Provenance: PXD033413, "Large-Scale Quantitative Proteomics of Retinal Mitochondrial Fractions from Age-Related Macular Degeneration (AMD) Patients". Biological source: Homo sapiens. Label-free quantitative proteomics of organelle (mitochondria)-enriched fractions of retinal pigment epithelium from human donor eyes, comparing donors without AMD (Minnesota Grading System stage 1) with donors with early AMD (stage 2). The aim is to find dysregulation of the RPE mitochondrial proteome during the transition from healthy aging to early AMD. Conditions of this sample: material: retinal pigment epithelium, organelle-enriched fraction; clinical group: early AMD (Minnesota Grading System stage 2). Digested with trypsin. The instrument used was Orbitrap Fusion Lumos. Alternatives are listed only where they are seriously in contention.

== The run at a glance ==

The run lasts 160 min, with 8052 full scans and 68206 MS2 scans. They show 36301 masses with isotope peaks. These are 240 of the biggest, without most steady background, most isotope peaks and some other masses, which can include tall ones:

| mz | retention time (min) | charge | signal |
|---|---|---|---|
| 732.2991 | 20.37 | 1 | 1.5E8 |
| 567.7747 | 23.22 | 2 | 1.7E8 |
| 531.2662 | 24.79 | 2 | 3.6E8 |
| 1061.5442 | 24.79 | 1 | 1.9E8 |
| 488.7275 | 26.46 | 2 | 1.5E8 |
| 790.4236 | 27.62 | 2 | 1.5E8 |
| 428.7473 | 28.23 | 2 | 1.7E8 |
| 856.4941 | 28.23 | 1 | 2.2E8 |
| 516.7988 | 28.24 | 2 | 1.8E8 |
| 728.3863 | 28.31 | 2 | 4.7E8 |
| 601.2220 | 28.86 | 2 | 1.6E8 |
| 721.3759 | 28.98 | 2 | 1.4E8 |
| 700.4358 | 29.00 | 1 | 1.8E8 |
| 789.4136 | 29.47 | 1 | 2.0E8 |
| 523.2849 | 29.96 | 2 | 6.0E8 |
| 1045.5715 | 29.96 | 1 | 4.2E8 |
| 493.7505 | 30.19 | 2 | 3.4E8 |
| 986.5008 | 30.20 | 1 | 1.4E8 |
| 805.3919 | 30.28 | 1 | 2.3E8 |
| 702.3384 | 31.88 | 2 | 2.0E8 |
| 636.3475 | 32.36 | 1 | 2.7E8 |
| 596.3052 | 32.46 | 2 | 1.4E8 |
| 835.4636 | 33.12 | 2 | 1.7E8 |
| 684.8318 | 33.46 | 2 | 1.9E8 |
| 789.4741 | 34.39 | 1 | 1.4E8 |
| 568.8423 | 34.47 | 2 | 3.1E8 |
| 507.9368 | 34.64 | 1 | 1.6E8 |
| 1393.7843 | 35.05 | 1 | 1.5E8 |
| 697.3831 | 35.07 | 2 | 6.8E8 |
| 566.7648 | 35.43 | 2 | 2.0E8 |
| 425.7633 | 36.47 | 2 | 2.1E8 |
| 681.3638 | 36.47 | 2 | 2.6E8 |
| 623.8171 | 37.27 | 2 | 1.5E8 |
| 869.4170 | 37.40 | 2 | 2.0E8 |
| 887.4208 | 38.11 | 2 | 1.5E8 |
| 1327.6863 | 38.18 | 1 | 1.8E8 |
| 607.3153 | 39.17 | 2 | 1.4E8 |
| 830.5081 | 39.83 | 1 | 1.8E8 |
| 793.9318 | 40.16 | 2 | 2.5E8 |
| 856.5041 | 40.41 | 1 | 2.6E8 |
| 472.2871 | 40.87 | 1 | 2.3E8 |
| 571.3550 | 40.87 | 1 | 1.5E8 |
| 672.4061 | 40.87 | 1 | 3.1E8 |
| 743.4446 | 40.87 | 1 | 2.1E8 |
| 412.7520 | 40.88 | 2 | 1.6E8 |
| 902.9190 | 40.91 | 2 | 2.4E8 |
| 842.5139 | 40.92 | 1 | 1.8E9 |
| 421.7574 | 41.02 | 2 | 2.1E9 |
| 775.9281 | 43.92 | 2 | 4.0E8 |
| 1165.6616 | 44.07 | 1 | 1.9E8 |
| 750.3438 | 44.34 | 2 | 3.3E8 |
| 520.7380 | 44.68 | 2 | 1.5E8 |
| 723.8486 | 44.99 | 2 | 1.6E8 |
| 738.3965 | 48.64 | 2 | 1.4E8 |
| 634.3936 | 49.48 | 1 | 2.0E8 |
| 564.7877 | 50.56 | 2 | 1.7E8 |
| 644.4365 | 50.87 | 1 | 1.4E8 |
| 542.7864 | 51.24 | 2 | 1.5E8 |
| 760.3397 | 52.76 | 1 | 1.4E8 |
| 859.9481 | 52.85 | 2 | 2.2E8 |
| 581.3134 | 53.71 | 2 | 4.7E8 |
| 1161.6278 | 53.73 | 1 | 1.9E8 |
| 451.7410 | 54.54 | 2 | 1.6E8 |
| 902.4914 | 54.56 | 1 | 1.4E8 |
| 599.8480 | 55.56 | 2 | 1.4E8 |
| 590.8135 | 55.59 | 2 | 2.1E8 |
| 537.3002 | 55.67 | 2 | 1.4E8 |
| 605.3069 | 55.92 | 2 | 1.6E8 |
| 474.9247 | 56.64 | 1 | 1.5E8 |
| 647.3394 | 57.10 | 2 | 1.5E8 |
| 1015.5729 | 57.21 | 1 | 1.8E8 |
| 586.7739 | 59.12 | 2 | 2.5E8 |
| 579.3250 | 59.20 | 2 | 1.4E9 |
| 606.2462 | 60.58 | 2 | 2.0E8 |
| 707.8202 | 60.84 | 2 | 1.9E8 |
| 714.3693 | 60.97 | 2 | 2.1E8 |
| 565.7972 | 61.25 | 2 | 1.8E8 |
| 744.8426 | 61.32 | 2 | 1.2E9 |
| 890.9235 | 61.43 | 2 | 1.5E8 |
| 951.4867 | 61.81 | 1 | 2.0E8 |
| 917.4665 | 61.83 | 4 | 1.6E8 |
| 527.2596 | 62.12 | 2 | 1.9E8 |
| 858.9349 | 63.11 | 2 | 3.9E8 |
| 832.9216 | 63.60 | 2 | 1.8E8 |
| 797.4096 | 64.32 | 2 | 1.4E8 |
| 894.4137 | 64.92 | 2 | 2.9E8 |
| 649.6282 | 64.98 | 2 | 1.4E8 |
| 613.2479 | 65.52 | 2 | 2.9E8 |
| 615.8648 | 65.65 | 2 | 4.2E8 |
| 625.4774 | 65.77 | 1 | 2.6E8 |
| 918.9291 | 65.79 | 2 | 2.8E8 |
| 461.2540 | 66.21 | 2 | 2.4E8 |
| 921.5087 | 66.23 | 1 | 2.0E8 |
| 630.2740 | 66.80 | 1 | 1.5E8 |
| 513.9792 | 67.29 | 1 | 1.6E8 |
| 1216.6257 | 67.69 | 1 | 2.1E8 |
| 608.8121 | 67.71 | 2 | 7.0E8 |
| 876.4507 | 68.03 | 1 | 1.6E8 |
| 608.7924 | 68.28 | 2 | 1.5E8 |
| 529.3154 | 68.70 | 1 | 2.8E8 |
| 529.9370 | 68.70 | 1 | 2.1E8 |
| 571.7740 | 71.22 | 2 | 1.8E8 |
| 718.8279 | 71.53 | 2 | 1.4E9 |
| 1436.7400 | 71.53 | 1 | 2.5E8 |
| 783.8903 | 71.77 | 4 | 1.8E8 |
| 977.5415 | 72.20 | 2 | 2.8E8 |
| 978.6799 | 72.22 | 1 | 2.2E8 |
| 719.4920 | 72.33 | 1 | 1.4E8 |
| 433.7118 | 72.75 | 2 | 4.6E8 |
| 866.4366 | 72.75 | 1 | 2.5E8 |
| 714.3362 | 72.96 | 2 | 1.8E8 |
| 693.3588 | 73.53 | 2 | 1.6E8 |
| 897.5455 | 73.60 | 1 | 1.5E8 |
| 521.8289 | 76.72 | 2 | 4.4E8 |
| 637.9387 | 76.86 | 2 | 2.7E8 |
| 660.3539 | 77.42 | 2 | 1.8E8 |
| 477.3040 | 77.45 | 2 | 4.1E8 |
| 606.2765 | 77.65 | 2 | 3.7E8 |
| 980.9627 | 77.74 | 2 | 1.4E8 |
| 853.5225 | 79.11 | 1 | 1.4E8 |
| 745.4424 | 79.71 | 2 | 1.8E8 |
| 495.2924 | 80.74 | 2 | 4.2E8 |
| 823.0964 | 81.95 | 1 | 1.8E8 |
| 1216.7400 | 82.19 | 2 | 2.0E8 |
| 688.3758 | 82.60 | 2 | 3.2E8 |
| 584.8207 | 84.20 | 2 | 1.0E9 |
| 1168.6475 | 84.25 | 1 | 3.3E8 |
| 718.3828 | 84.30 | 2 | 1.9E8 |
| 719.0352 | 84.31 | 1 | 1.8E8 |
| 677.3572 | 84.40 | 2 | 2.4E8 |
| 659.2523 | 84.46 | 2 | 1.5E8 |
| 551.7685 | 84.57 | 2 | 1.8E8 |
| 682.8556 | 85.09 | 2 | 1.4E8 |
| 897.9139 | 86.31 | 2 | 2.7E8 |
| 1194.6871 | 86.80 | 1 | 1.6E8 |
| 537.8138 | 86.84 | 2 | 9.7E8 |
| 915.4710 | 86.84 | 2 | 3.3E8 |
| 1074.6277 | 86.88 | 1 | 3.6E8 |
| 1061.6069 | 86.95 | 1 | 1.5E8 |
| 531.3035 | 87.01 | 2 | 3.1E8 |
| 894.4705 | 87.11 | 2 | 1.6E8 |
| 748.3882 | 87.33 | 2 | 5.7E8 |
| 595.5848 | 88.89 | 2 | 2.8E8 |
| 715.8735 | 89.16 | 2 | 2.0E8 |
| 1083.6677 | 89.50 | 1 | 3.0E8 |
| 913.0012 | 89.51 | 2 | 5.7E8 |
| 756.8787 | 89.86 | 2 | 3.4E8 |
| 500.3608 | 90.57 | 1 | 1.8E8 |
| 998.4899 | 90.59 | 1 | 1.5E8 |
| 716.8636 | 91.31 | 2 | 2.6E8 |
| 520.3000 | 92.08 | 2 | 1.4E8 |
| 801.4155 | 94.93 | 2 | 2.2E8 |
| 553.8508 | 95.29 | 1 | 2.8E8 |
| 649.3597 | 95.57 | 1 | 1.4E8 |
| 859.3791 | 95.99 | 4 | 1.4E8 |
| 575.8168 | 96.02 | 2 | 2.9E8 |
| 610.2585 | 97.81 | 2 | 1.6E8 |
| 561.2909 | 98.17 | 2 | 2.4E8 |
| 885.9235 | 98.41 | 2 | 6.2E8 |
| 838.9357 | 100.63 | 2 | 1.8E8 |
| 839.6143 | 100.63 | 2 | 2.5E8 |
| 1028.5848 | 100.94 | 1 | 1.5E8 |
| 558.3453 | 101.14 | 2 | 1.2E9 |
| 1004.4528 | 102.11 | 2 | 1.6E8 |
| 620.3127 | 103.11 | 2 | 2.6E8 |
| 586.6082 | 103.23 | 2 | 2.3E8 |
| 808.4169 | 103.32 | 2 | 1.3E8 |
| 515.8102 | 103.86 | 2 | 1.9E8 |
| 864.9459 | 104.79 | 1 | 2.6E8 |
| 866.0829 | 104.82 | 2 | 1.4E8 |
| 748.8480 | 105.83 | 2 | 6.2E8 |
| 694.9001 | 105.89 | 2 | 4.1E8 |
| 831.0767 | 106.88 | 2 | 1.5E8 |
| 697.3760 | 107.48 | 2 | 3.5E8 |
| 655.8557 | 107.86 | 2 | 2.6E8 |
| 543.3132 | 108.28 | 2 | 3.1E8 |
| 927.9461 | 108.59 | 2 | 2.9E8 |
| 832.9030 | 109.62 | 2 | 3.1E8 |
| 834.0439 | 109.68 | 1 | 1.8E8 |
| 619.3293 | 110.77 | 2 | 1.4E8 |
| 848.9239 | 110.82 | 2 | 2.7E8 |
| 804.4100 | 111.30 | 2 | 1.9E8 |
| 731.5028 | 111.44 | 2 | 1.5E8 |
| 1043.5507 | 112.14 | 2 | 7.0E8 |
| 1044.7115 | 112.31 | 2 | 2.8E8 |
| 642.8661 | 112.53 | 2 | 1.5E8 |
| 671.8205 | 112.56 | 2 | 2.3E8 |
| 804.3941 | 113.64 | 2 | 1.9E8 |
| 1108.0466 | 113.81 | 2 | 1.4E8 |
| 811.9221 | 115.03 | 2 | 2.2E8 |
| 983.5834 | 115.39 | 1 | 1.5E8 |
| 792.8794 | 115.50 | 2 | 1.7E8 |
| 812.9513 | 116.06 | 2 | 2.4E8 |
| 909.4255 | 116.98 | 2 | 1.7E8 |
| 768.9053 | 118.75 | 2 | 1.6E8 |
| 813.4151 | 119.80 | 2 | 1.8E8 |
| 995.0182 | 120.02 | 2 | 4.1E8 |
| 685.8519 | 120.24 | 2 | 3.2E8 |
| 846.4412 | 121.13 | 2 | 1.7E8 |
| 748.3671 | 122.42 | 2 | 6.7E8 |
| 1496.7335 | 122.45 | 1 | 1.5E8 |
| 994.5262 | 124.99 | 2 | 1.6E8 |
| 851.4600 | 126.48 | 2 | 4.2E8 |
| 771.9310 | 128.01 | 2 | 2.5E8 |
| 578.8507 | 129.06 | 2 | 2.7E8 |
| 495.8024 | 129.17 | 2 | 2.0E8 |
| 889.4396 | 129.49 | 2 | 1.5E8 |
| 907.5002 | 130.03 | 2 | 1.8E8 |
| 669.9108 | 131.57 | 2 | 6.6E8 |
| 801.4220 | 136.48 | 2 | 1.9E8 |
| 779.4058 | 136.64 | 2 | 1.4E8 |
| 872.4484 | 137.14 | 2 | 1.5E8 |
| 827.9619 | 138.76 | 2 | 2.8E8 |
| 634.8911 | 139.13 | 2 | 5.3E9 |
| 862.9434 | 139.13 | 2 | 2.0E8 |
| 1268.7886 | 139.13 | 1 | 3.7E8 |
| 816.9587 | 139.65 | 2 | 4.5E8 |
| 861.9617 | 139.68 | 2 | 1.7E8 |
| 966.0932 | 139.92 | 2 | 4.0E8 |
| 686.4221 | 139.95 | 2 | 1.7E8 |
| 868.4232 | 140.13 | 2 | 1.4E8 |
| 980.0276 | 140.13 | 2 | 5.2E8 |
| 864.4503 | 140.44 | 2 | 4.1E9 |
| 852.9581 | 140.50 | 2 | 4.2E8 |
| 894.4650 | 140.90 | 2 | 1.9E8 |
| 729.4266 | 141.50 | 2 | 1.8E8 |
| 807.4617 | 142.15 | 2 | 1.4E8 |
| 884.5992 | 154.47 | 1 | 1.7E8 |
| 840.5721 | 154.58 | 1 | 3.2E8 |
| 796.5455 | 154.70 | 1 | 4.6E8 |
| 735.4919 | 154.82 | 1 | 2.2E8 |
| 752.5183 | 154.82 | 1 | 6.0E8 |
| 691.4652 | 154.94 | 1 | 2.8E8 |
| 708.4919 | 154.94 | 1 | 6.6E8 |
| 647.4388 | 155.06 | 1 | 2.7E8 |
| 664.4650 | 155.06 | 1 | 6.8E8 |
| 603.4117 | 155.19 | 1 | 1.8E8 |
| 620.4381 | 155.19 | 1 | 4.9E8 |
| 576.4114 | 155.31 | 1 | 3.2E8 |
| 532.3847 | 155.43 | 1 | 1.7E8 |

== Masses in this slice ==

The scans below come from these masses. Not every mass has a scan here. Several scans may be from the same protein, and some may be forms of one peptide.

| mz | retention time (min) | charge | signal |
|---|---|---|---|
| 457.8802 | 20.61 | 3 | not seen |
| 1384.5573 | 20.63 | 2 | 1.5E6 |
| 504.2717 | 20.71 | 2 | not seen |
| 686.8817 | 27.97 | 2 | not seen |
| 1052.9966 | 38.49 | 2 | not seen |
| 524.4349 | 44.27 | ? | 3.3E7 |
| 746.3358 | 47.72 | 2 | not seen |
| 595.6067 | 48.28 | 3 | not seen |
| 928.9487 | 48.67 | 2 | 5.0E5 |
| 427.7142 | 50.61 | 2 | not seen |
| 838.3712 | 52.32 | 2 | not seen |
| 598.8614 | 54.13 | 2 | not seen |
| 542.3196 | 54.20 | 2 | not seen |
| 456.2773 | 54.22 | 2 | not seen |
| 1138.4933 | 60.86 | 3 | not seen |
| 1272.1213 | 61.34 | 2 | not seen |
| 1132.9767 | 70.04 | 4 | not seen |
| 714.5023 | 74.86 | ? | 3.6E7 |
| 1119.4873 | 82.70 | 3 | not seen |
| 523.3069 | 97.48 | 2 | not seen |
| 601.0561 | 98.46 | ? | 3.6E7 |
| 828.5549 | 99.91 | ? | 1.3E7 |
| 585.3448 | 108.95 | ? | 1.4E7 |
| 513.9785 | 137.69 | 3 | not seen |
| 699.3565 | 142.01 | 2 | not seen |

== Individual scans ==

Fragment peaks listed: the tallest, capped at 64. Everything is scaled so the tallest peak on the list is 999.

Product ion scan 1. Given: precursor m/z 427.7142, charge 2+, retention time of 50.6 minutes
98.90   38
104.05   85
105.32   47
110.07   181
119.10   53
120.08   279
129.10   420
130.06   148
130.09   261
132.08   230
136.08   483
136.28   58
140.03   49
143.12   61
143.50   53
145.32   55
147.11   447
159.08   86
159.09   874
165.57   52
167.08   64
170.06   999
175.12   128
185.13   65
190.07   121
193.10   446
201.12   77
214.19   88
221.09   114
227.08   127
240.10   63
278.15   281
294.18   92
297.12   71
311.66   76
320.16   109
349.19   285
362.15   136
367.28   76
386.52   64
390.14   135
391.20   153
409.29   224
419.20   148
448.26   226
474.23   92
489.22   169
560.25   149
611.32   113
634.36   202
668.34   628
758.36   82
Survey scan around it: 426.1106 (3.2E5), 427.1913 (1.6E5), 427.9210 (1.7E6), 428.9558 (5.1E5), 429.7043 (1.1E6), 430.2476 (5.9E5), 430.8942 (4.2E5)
Suggested sequence: WGYVAMK
ID confidence: 0.99
Other contenders: none in contention
Source protein: Sterol O-acyltransferase 1 (SOAT1, P35610)
Fragment ions: 104.05 = imm M; 129.10 = y1-H2O; 130.09 = y1-NH3; 136.08 = imm Y; 147.11 = y1; 159.09 = imm W; 278.15 = y2; 320.16 = int(GYV); 349.19 = y3; 391.20 = int(GYVA); 419.20 = prec-NH3²⁺; 448.26 = y4; 611.32 = y5; 668.34 = y6

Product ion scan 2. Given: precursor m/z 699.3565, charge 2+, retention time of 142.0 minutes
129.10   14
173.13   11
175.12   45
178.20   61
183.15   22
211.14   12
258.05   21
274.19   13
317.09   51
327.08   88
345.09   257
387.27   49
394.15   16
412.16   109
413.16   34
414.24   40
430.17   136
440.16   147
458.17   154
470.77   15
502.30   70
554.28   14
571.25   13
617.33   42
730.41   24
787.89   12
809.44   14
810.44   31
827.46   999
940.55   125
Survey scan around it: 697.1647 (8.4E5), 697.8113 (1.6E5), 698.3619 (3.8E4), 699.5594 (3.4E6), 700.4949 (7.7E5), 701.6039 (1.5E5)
Suggested sequence: C[+57.0215]N[-17.0265]SLLPLDDIVR
ID confidence: 0.75
Other contenders: another sequence or form (0.25)
Source protein: Inositol 1,4,5-trisphosphate-gated calcium channel ITPR1 (ITPR1, Q14643) (or a close relative), if the peptide is right
Fragment ions: 175.12 = y1; 183.15 = int(LP-CO); 211.14 = int(LP); 258.05 = b2; 274.19 = y2; 317.09 = a3; 327.08 = b3-H2O; 345.09 = b3; 387.27 = y3; 414.24 = y7²⁺; 430.17 = a4; 440.16 = b4-H2O; 458.17 = b4; 470.77 = y8²⁺; 502.30 = y4; 554.28 = int(PLDDI); 571.25 = b5; 617.33 = y5; 730.41 = y6; 809.44 = y7-H2O; 810.44 = y7-NH3; 827.46 = y7; 940.55 = y8

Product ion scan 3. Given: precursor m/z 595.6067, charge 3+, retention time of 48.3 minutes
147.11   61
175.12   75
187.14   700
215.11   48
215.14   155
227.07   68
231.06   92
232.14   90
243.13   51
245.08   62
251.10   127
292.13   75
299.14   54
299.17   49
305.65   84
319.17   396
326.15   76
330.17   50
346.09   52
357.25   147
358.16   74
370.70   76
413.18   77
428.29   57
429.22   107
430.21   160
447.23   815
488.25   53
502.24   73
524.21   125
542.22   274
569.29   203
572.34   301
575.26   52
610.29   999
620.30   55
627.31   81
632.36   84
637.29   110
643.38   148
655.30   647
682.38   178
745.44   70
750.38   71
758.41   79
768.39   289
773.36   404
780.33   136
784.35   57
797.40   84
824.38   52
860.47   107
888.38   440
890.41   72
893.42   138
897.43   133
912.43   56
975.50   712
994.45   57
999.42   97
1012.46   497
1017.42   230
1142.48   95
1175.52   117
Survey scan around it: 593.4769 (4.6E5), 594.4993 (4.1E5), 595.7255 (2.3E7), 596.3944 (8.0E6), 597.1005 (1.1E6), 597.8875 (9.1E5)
Suggested sequence: STHSELLEDYYQSGR
ID confidence: 0.99
Other contenders: none in contention
Source protein: ATP-binding cassette sub-family D member 3 (ABCD3, P28288)
Fragment ions: 175.12 = y1; 215.11 = y2-NH3; 215.14 = int(EL-CO); 227.07 = int(ED-H2O); 232.14 = y2; 243.13 = int(EL); 245.08 = int(ED); 292.13 = int(YQ); 305.65 = y5²⁺; 319.17 = y3; 326.15 = b3; 330.17 = int(SEL); 358.16 = int(LED); 413.18 = b4; 429.22 = y4-H2O; 430.21 = y4-NH3; 447.23 = y4; 524.21 = b5-H2O; 542.22 = b5; 610.29 = y5; 627.31 = a6; 637.29 = b6-H2O; 655.30 = b6; 750.38 = b7-H2O; 768.39 = b7; 773.36 = y6; 888.38 = y7; 897.43 = b8; 994.45 = b9-H2O; 999.42 = y8-H2O; 1012.46 = b9; 1017.42 = y8; 1175.52 = b10
Likely co-fragmented peptide: KPEDVLDDDDAGSAPLK [z=3] - 147.11 = y1; 357.25 = y3; 428.29 = y4; 569.29 = b5; 572.34 = y6; 643.38 = y7; 682.38 = b6; 758.41 = y8; 797.40 = b7; 912.43 = b8; 1142.48 = b10

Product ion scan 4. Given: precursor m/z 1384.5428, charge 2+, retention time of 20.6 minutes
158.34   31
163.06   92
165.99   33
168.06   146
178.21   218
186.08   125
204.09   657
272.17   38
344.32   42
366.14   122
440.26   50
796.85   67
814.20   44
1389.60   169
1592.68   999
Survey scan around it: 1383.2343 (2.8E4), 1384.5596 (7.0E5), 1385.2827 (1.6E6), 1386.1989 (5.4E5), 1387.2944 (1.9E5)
Suggested sequence: no peptide assigned

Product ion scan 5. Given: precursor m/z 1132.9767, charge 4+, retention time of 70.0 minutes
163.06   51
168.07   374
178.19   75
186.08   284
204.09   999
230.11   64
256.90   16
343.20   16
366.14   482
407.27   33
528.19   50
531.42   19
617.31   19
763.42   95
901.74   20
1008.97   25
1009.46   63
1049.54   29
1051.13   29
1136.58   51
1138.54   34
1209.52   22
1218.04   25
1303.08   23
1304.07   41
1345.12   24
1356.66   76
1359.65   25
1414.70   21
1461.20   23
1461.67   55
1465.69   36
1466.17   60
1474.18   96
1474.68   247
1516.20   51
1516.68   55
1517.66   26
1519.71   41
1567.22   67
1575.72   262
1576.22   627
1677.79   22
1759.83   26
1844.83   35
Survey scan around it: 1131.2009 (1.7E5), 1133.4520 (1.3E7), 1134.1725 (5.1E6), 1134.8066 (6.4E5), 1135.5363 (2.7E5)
Suggested sequence: TQLGN[+1581.5551]C[+57.0215]SGIGDSTHYGYSTGQPC[+57.0215]VFIK
ID confidence: 0.90
Other contenders: none in contention
Source protein: Sodium/potassium-transporting ATPase subunit beta-2 (ATP1B2, P14415)
Fragment ions: 168.07 = HexNAc-2H2O oxonium; 186.08 = HexNAc-H2O oxonium; 204.09 = HexNAc oxonium; 230.11 = b2; 343.20 = b3; 366.14 = HexHexNAc oxonium; 407.27 = y3; 528.19 = Hex2HexNAc oxonium; 617.31 = int(PC[+57.0215]VFI); 763.42 = y6; 1008.97 = y18²⁺; 1049.54 = y9; 1136.58 = y10; 1303.08 = y24²⁺; 1356.66 = y12; 1474.18 = Y0²⁺; 1474.68 = Y0²⁺+i; 1519.71 = y13; 1575.72 = Y1²⁺; 1576.22 = Y1²⁺+i; 1844.83 = y16

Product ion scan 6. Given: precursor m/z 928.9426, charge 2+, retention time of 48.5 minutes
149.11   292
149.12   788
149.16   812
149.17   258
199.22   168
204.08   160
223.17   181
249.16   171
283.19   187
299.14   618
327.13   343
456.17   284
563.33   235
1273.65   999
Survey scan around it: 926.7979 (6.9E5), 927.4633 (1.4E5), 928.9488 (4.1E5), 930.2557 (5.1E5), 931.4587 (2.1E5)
Suggested sequence: YYEQPDNGVLN[+0.9840]YPKR
ID confidence: 0.25
Other contenders: YYEQPDN[+0.9840]GVLNYPKR (0.20); another sequence or form (0.55)
Source protein: Sodium/potassium-transporting ATPase subunit beta-2 (ATP1B2, P14415), if the peptide is right
Fragment ions, assuming the first: 299.14 = a2; 327.13 = b2; 456.17 = b3; 563.33 = y4; 1273.65 = y11

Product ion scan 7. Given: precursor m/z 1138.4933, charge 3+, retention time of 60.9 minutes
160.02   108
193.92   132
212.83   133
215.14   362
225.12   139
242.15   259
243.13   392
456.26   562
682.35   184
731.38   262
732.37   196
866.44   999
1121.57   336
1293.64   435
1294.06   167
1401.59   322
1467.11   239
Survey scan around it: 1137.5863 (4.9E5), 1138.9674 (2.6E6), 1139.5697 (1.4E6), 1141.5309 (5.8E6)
Suggested sequence: ELLQESQEEEEEEEEEMPSKDPSPEPPSR
ID confidence: 0.60
Other contenders: another sequence or form (0.40)
Source protein: Prolyl 3-hydroxylase 3 (P3H3, Q8IVL6), if the peptide is right
Fragment ions: 215.14 = a2; 225.12 = b2-H2O; 242.15 = int(LQ); 243.13 = b2; 456.26 = y4; 682.35 = y6; 866.44 = y8; 1293.64 = y12

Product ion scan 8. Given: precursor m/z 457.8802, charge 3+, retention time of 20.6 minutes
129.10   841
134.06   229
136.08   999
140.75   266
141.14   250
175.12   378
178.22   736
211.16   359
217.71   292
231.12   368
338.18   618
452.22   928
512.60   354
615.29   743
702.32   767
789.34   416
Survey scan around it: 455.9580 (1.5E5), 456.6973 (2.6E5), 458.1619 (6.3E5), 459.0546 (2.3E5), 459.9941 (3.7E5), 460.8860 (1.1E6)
Suggested sequence: KHESTSSYNYR
ID confidence: 0.99
Other contenders: none in contention
Source protein: Inositol 1,4,5-trisphosphate-gated calcium channel ITPR1 (ITPR1, Q14643)
Fragment ions: 136.08 = imm Y; 175.12 = y1; 338.18 = y2; 452.22 = y3; 615.29 = y4; 702.32 = y5; 789.34 = y6

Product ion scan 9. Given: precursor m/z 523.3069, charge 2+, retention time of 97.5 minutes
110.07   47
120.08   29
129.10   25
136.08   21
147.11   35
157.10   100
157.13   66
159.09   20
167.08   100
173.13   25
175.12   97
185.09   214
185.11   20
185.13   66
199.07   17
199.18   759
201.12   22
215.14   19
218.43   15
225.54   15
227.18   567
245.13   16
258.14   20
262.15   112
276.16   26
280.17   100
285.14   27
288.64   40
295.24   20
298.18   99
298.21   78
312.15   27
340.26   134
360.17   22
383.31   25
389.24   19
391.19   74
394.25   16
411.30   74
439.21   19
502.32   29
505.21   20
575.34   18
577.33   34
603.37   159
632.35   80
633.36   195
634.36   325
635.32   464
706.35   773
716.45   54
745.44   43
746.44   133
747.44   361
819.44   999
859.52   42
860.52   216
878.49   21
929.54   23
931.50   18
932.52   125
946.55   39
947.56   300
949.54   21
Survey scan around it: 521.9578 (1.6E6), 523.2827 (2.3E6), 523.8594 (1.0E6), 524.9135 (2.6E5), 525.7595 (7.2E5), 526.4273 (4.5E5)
Suggested sequence: LLLAIMESR
ID confidence: 0.50
Other contenders: LLLALMESR (0.50)
Mass alone cannot separate the I and L versions.
Source protein: Inositol 1,4,5-trisphosphate-gated calcium channel ITPR1 (ITPR1, Q14643) (or a close relative)
Fragment ions, assuming the first: 157.13 = int(LA-CO); 175.12 = y1; 185.13 = int(LA); 199.18 = a2; 227.18 = b2; 245.13 = y2-NH3; 262.15 = y2; 298.21 = int(LLA); 340.26 = b3; 391.19 = y3; 411.30 = b4; 635.32 = y5; 706.35 = y6; 819.44 = y7; 932.52 = y8

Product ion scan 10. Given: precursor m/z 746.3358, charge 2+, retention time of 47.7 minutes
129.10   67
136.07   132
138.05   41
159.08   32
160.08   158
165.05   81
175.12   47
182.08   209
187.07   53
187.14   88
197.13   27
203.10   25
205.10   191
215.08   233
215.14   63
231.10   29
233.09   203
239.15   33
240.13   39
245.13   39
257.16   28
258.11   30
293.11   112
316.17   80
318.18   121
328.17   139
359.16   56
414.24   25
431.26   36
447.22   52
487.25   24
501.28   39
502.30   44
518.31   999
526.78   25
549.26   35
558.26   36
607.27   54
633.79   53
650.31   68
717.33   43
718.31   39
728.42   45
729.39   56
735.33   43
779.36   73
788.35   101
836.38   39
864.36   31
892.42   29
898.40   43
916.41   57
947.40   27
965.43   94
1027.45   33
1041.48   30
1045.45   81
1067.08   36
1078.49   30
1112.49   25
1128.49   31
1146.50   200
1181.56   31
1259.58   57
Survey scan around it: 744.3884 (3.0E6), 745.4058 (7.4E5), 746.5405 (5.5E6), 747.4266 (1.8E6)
Suggested sequence: MTITEQKYEGEY
ID confidence: 0.99
Other contenders: none in contention
Source protein: ATP-binding cassette sub-family D member 3 (ABCD3, P28288)
Fragment ions: 136.07 = imm Y; 182.08 = y1; 205.10 = a2; 215.08 = b2-H2O; 233.09 = b2; 293.11 = y2-H2O; 328.17 = b3-H2O; 359.16 = int(TEQ); 447.22 = b4; 549.26 = int(EQKY); 558.26 = b5-H2O; 788.35 = y6; 898.40 = y7-H2O; 916.41 = y7; 1027.45 = y8-H2O; 1045.45 = y8; 1128.49 = y9-H2O; 1146.50 = y9; 1181.56 = b10; 1259.58 = y10

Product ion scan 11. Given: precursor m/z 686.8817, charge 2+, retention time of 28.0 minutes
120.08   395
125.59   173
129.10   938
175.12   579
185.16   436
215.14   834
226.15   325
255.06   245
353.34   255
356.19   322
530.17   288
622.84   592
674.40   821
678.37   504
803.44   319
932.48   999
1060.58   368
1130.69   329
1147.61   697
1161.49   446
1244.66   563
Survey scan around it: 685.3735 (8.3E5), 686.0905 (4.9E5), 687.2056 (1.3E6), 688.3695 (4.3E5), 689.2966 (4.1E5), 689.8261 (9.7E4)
Suggested sequence: KPSKEEPLFAAR
ID confidence: 0.99
Other contenders: none in contention
Source protein: Inositol 1,4,5-trisphosphate-gated calcium channel ITPR1 (ITPR1, Q14643)
Fragment ions: 120.08 = imm F; 175.12 = y1; 226.15 = b2; 622.84 = y11²⁺; 674.40 = y6; 678.37 = prec-NH3²⁺; 803.44 = y7; 932.48 = y8; 1060.58 = y9; 1147.61 = y10; 1244.66 = y11

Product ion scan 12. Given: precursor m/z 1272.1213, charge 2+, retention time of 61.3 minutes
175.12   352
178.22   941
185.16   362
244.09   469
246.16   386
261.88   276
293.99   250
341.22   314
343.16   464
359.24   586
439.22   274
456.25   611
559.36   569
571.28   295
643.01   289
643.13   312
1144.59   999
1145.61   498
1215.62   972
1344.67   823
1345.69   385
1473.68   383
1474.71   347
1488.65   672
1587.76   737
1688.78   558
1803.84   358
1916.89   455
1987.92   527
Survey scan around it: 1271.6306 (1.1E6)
Suggested sequence: unidentified

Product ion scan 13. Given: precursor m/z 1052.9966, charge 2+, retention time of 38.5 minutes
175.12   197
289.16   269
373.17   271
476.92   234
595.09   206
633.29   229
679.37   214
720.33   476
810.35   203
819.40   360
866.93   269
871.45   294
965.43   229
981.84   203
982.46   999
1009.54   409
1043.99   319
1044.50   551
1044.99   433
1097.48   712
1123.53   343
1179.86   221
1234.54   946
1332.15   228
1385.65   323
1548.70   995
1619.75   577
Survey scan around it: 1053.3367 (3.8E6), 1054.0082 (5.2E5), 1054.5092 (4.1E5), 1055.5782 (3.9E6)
Suggested sequence: KEDLAGGSLHDYVSNTENR
ID confidence: 0.99
Other contenders: none in contention
Source protein: GTPase IMAP family member 1 (GIMAP1, Q8WWP7)
Fragment ions: 175.12 = y1; 289.16 = y2; 373.17 = b3; 633.29 = y5; 720.33 = y6; 819.40 = y7; 866.93 = y16²⁺; 871.45 = b9; 965.43 = y8-NH3; 982.46 = y8; 1043.99 = prec-H2O²⁺; 1044.50 = prec-H2O²⁺+i; 1097.48 = y9; 1123.53 = b11; 1234.54 = y10; 1548.70 = y14; 1619.75 = y15

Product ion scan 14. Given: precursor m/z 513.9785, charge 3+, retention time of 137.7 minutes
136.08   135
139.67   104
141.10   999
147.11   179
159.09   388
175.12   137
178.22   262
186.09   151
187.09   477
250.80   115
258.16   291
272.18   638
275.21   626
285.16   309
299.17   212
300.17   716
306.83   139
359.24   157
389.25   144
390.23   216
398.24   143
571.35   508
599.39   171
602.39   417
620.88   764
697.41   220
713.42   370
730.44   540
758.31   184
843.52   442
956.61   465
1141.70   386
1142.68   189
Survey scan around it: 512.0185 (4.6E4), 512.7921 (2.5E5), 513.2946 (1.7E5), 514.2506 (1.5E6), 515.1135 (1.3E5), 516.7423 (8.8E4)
Suggested sequence: LWVGQLLQLVDKK
ID confidence: 0.99
Other contenders: none in contention
Source protein: [F-actin]-monooxygenase MICAL1 (MICAL1, Q8TDZ2)
Fragment ions: 147.11 = y1; 159.09 = imm W; 186.09 = int(GQ); 272.18 = a2; 275.21 = y2; 285.16 = int(VGQ); 299.17 = int(GQL); 300.17 = b2; 390.23 = y3; 398.24 = int(VGQL); 571.35 = y10²⁺; 602.39 = y5; 620.88 = y11²⁺; 697.41 = b6; 713.42 = y6-NH3; 730.44 = y6; 843.52 = y7; 956.61 = y8; 1141.70 = y10

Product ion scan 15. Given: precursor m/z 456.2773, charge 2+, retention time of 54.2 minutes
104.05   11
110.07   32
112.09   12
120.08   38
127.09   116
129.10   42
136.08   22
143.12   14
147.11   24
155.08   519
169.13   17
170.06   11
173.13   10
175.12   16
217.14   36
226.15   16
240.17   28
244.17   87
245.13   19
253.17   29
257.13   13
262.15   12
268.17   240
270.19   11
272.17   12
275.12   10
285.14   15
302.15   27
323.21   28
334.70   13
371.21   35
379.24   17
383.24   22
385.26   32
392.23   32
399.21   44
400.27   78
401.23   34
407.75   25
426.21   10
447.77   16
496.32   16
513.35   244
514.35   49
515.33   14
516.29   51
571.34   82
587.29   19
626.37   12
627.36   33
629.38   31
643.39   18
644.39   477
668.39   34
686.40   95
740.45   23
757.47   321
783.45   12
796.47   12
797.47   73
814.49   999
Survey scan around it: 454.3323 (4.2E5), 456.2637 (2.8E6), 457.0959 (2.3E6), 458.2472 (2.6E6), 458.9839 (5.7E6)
Suggested sequence: PGLMIRPK
ID confidence: 0.99
Other contenders: none in contention
Source protein: Sodium/potassium-transporting ATPase subunit beta-2 (ATP1B2, P14415)
Fragment ions: 104.05 = imm M; 112.09 = imm R-NH3; 127.09 = a2; 129.10 = y1-H2O; 147.11 = y1; 155.08 = b2; 217.14 = int(LM-CO); 226.15 = y2-H2O; 240.17 = a3; 244.17 = y2; 245.13 = int(LM); 268.17 = b3; 270.19 = int(IR); 302.15 = int(GLM); 334.70 = b6²⁺; 371.21 = a4; 379.24 = y6²⁺; 383.24 = y3-NH3; 399.21 = b4; 400.27 = y3; 401.23 = int(MIR); 407.75 = y7²⁺; 447.77 = prec-NH3²⁺; 496.32 = y4-NH3; 513.35 = y4; 627.36 = y5-NH3; 644.39 = y5; 668.39 = b6; 740.45 = y6-NH3; 757.47 = y6; 797.47 = y7-NH3; 814.49 = y7

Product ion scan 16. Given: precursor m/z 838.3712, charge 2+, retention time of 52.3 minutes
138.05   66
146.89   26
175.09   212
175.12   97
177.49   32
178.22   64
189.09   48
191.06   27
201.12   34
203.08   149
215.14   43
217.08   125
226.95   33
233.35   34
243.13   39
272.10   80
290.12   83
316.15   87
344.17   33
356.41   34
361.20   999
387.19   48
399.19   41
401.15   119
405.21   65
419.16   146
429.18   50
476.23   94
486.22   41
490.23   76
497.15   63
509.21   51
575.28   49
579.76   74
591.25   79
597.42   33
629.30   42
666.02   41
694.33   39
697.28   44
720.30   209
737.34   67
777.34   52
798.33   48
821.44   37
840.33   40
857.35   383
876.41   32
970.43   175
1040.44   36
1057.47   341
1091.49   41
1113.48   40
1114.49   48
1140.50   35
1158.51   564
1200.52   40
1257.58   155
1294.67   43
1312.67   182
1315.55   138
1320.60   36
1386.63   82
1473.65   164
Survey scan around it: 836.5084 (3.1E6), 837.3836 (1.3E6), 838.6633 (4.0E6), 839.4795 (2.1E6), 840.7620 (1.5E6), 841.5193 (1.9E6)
Suggested sequence: AMSEVTSLHEDDWR
ID confidence: 0.99
Other contenders: none in contention
Source protein: Lipolysis-stimulated lipoprotein receptor (LSR, Q86X29)
Fragment ions: 175.09 = a2; 175.12 = y1; 189.09 = int(TS); 201.12 = int(VT); 203.08 = b2; 217.08 = int(SE); 272.10 = b3-H2O; 290.12 = b3; 316.15 = int(SEV); 344.17 = y2-NH3; 361.20 = y2; 401.15 = b4-H2O; 419.16 = b4; 476.23 = y3; 579.76 = y9²⁺; 591.25 = y4; 629.30 = y10²⁺; 720.30 = y5; 737.34 = y12²⁺; 840.33 = y6-NH3; 857.35 = y6; 970.43 = y7; 1040.44 = y8-NH3; 1057.47 = y8; 1140.50 = y9-H2O; 1158.51 = y9; 1200.52 = b11; 1257.58 = y10; 1315.55 = b12; 1386.63 = y11; 1473.65 = y12

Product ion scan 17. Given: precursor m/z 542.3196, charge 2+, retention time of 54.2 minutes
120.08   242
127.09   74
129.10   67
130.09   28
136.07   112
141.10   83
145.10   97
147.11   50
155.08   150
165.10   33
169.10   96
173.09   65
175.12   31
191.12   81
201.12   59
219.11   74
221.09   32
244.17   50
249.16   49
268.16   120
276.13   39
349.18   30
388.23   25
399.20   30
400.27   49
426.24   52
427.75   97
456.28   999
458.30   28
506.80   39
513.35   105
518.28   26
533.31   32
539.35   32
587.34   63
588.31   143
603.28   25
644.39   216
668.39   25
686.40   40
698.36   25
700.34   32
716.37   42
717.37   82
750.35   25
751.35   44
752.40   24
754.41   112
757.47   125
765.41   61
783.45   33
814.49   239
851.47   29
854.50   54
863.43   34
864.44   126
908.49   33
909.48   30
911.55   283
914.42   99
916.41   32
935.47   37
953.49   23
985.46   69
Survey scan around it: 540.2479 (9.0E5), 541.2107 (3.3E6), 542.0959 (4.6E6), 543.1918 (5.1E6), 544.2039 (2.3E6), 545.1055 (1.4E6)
Relative to scan 15, the neutral mass is about 172.08 Da heavier. The peaks in common include scan 15's y1, y2, y3, y4, y5, y6 and y7.
Suggested sequence: ATPGLMIRPK
ID confidence: 0.99
Other contenders: none in contention
Source protein: Sodium/potassium-transporting ATPase subunit beta-2 (ATP1B2, P14415)
Fragment ions: 129.10 = y1-H2O; 130.09 = y1-NH3; 145.10 = a2; 147.11 = y1; 155.08 = b2-H2O; 173.09 = b2; 244.17 = y2; 268.16 = int(PGL); 399.20 = int(PGLM); 400.27 = y3; 456.28 = y8²⁺; 506.80 = y9²⁺; 513.35 = y4; 533.31 = prec-H2O²⁺; 644.39 = y5; 668.39 = int(PGLMIR); 757.47 = y6; 814.49 = y7; 911.55 = y8

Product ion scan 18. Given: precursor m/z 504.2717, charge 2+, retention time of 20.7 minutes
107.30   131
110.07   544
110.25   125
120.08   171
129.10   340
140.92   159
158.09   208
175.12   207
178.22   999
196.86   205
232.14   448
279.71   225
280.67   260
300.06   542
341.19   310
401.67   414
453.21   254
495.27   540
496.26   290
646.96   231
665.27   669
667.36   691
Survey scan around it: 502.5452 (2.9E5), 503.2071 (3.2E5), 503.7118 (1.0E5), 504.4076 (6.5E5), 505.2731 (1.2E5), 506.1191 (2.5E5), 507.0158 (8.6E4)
Suggested sequence: PSRPGPPSGR
ID confidence: 0.80
Other contenders: another sequence or form (0.20)
Source protein: Lipolysis-stimulated lipoprotein receptor (LSR, Q86X29), if the peptide is right
Fragment ions: 158.09 = y1-NH3; 175.12 = y1; 232.14 = y2; 341.19 = b3; 495.27 = b5; 496.26 = y5-NH3; 667.36 = y7

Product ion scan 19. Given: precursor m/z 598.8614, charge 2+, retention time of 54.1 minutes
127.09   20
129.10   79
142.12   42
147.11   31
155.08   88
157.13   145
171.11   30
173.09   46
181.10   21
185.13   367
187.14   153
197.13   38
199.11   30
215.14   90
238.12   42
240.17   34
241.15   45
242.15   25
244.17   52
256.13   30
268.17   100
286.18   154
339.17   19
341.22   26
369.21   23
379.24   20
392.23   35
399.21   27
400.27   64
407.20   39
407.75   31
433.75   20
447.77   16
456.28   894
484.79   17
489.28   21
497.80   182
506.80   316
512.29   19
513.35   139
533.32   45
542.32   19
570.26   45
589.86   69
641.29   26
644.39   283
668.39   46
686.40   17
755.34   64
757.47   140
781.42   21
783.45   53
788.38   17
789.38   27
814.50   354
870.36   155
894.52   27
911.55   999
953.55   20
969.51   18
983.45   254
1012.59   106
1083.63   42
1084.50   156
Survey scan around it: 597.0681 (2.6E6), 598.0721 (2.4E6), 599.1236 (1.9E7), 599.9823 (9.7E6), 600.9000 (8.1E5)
Against scan 17, the neutral mass is about 113.08 Da heavier. Recurring here: that scan's y3, y4, y5, y6, y7, y8, y8²⁺ and y9²⁺. Shifted by that mass: that scan's b2 to 286.18 (b3 here).
Suggested sequence: LATPGLMIRPK
ID confidence: 0.99
Other contenders: none in contention
Source protein: Sodium/potassium-transporting ATPase subunit beta-2 (ATP1B2, P14415)
Fragment ions: 127.09 = int(PG-CO); 129.10 = y1-H2O; 147.11 = y1; 155.08 = int(PG); 157.13 = a2; 171.11 = int(GL); 173.09 = int(AT); 181.10 = int(TP-H2O); 185.13 = b2; 199.11 = int(TP); 238.12 = int(TPG-H2O); 244.17 = y2; 256.13 = int(TPG); 268.17 = b3-H2O; 286.18 = b3; 369.21 = int(TPGL); 379.24 = y6²⁺; 399.21 = int(PGLM); 400.27 = y3; 407.75 = y7²⁺; 456.28 = y8²⁺; 497.80 = y9-H2O²⁺; 506.80 = y9²⁺; 512.29 = int(PGLMI); 513.35 = y4; 533.32 = y10-H2O²⁺; 542.32 = y10²⁺; 589.86 = prec-H2O²⁺; 644.39 = y5; 668.39 = int(PGLMIR); 757.47 = y6; 814.50 = y7; 894.52 = y8-NH3; 911.55 = y8; 953.55 = b9; 1012.59 = y9; 1083.63 = y10

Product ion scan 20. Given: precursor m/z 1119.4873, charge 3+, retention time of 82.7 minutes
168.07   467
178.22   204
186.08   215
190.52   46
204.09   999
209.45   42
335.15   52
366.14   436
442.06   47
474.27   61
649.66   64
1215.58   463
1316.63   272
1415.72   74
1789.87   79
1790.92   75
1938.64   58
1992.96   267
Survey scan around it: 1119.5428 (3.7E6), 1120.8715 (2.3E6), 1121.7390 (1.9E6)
Suggested sequence: no peptide assigned

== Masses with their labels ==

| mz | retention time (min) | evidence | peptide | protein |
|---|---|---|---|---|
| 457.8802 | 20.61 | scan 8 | KHESTSSYNYR | ITPR1 |
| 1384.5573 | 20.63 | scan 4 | unassigned | - |
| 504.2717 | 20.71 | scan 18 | PSRPGPPSGR (uncertain) | LSR, if the peptide is right |
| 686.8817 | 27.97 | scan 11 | KPSKEEPLFAAR | ITPR1 |
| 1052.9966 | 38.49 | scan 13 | KEDLAGGSLHDYVSNTENR | GIMAP1 |
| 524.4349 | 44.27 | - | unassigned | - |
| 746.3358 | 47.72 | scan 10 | MTITEQKYEGEY | ABCD3 |
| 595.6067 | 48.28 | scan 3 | STHSELLEDYYQSGR | ABCD3 |
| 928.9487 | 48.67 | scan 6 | YYEQPDNGVLN[+0.9840]YPKR (only a guess) | ATP1B2, if the peptide is right |
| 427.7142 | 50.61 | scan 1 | WGYVAMK | SOAT1 |
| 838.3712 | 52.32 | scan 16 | AMSEVTSLHEDDWR | LSR |
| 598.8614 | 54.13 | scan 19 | LATPGLMIRPK | ATP1B2 |
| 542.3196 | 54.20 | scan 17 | ATPGLMIRPK | ATP1B2 |
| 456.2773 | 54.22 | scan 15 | PGLMIRPK | ATP1B2 |
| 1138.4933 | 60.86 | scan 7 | ELLQESQEEEEEEEEEMPSKDPSPEPPSR (uncertain) | P3H3, if the peptide is right |
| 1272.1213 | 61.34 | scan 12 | unassigned | - |
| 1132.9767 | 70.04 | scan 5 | TQLGN[+1581.5551]C[+57.0215]SGIGDSTHYGYSTGQPC[+57.0215]VFIK | ATP1B2 |
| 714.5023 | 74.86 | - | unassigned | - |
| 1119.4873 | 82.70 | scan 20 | unassigned | - |
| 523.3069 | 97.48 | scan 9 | LLLAIMESR (I or L uncertain) | ITPR1 (or a close relative) |
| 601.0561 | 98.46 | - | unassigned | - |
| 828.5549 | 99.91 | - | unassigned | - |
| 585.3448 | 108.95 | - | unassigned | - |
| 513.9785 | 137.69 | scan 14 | LWVGQLLQLVDKK | MICAL1 |
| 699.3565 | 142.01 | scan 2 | C[+57.0215]N[-17.0265]SLLPLDDIVR (uncertain) | ITPR1 (or a close relative), if the peptide is right |

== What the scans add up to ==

- Scans 3 and 10: 2 peptides of ATP-binding cassette sub-family D member 3 (ABCD3, P28288). These scans cover residues 254-265 and 348-362 of its 659 residues.
- Scans 5, 15, 17 and 19: 4 peptides of Sodium/potassium-transporting ATPase subunit beta-2 (ATP1B2, P14415). These scans cover residues 77-87 and 155-181 of its 290 residues. Scan 6 may belong here too.
- Scans 8, 9 and 11: 3 peptides of Inositol 1,4,5-trisphosphate-gated calcium channel ITPR1 (ITPR1, Q14643). These scans cover residues 1174-1184, 2103-2111 and 2563-2574 of its 2758 residues. 1 of the peptides could also come from a close relative. Scan 2 may belong here too.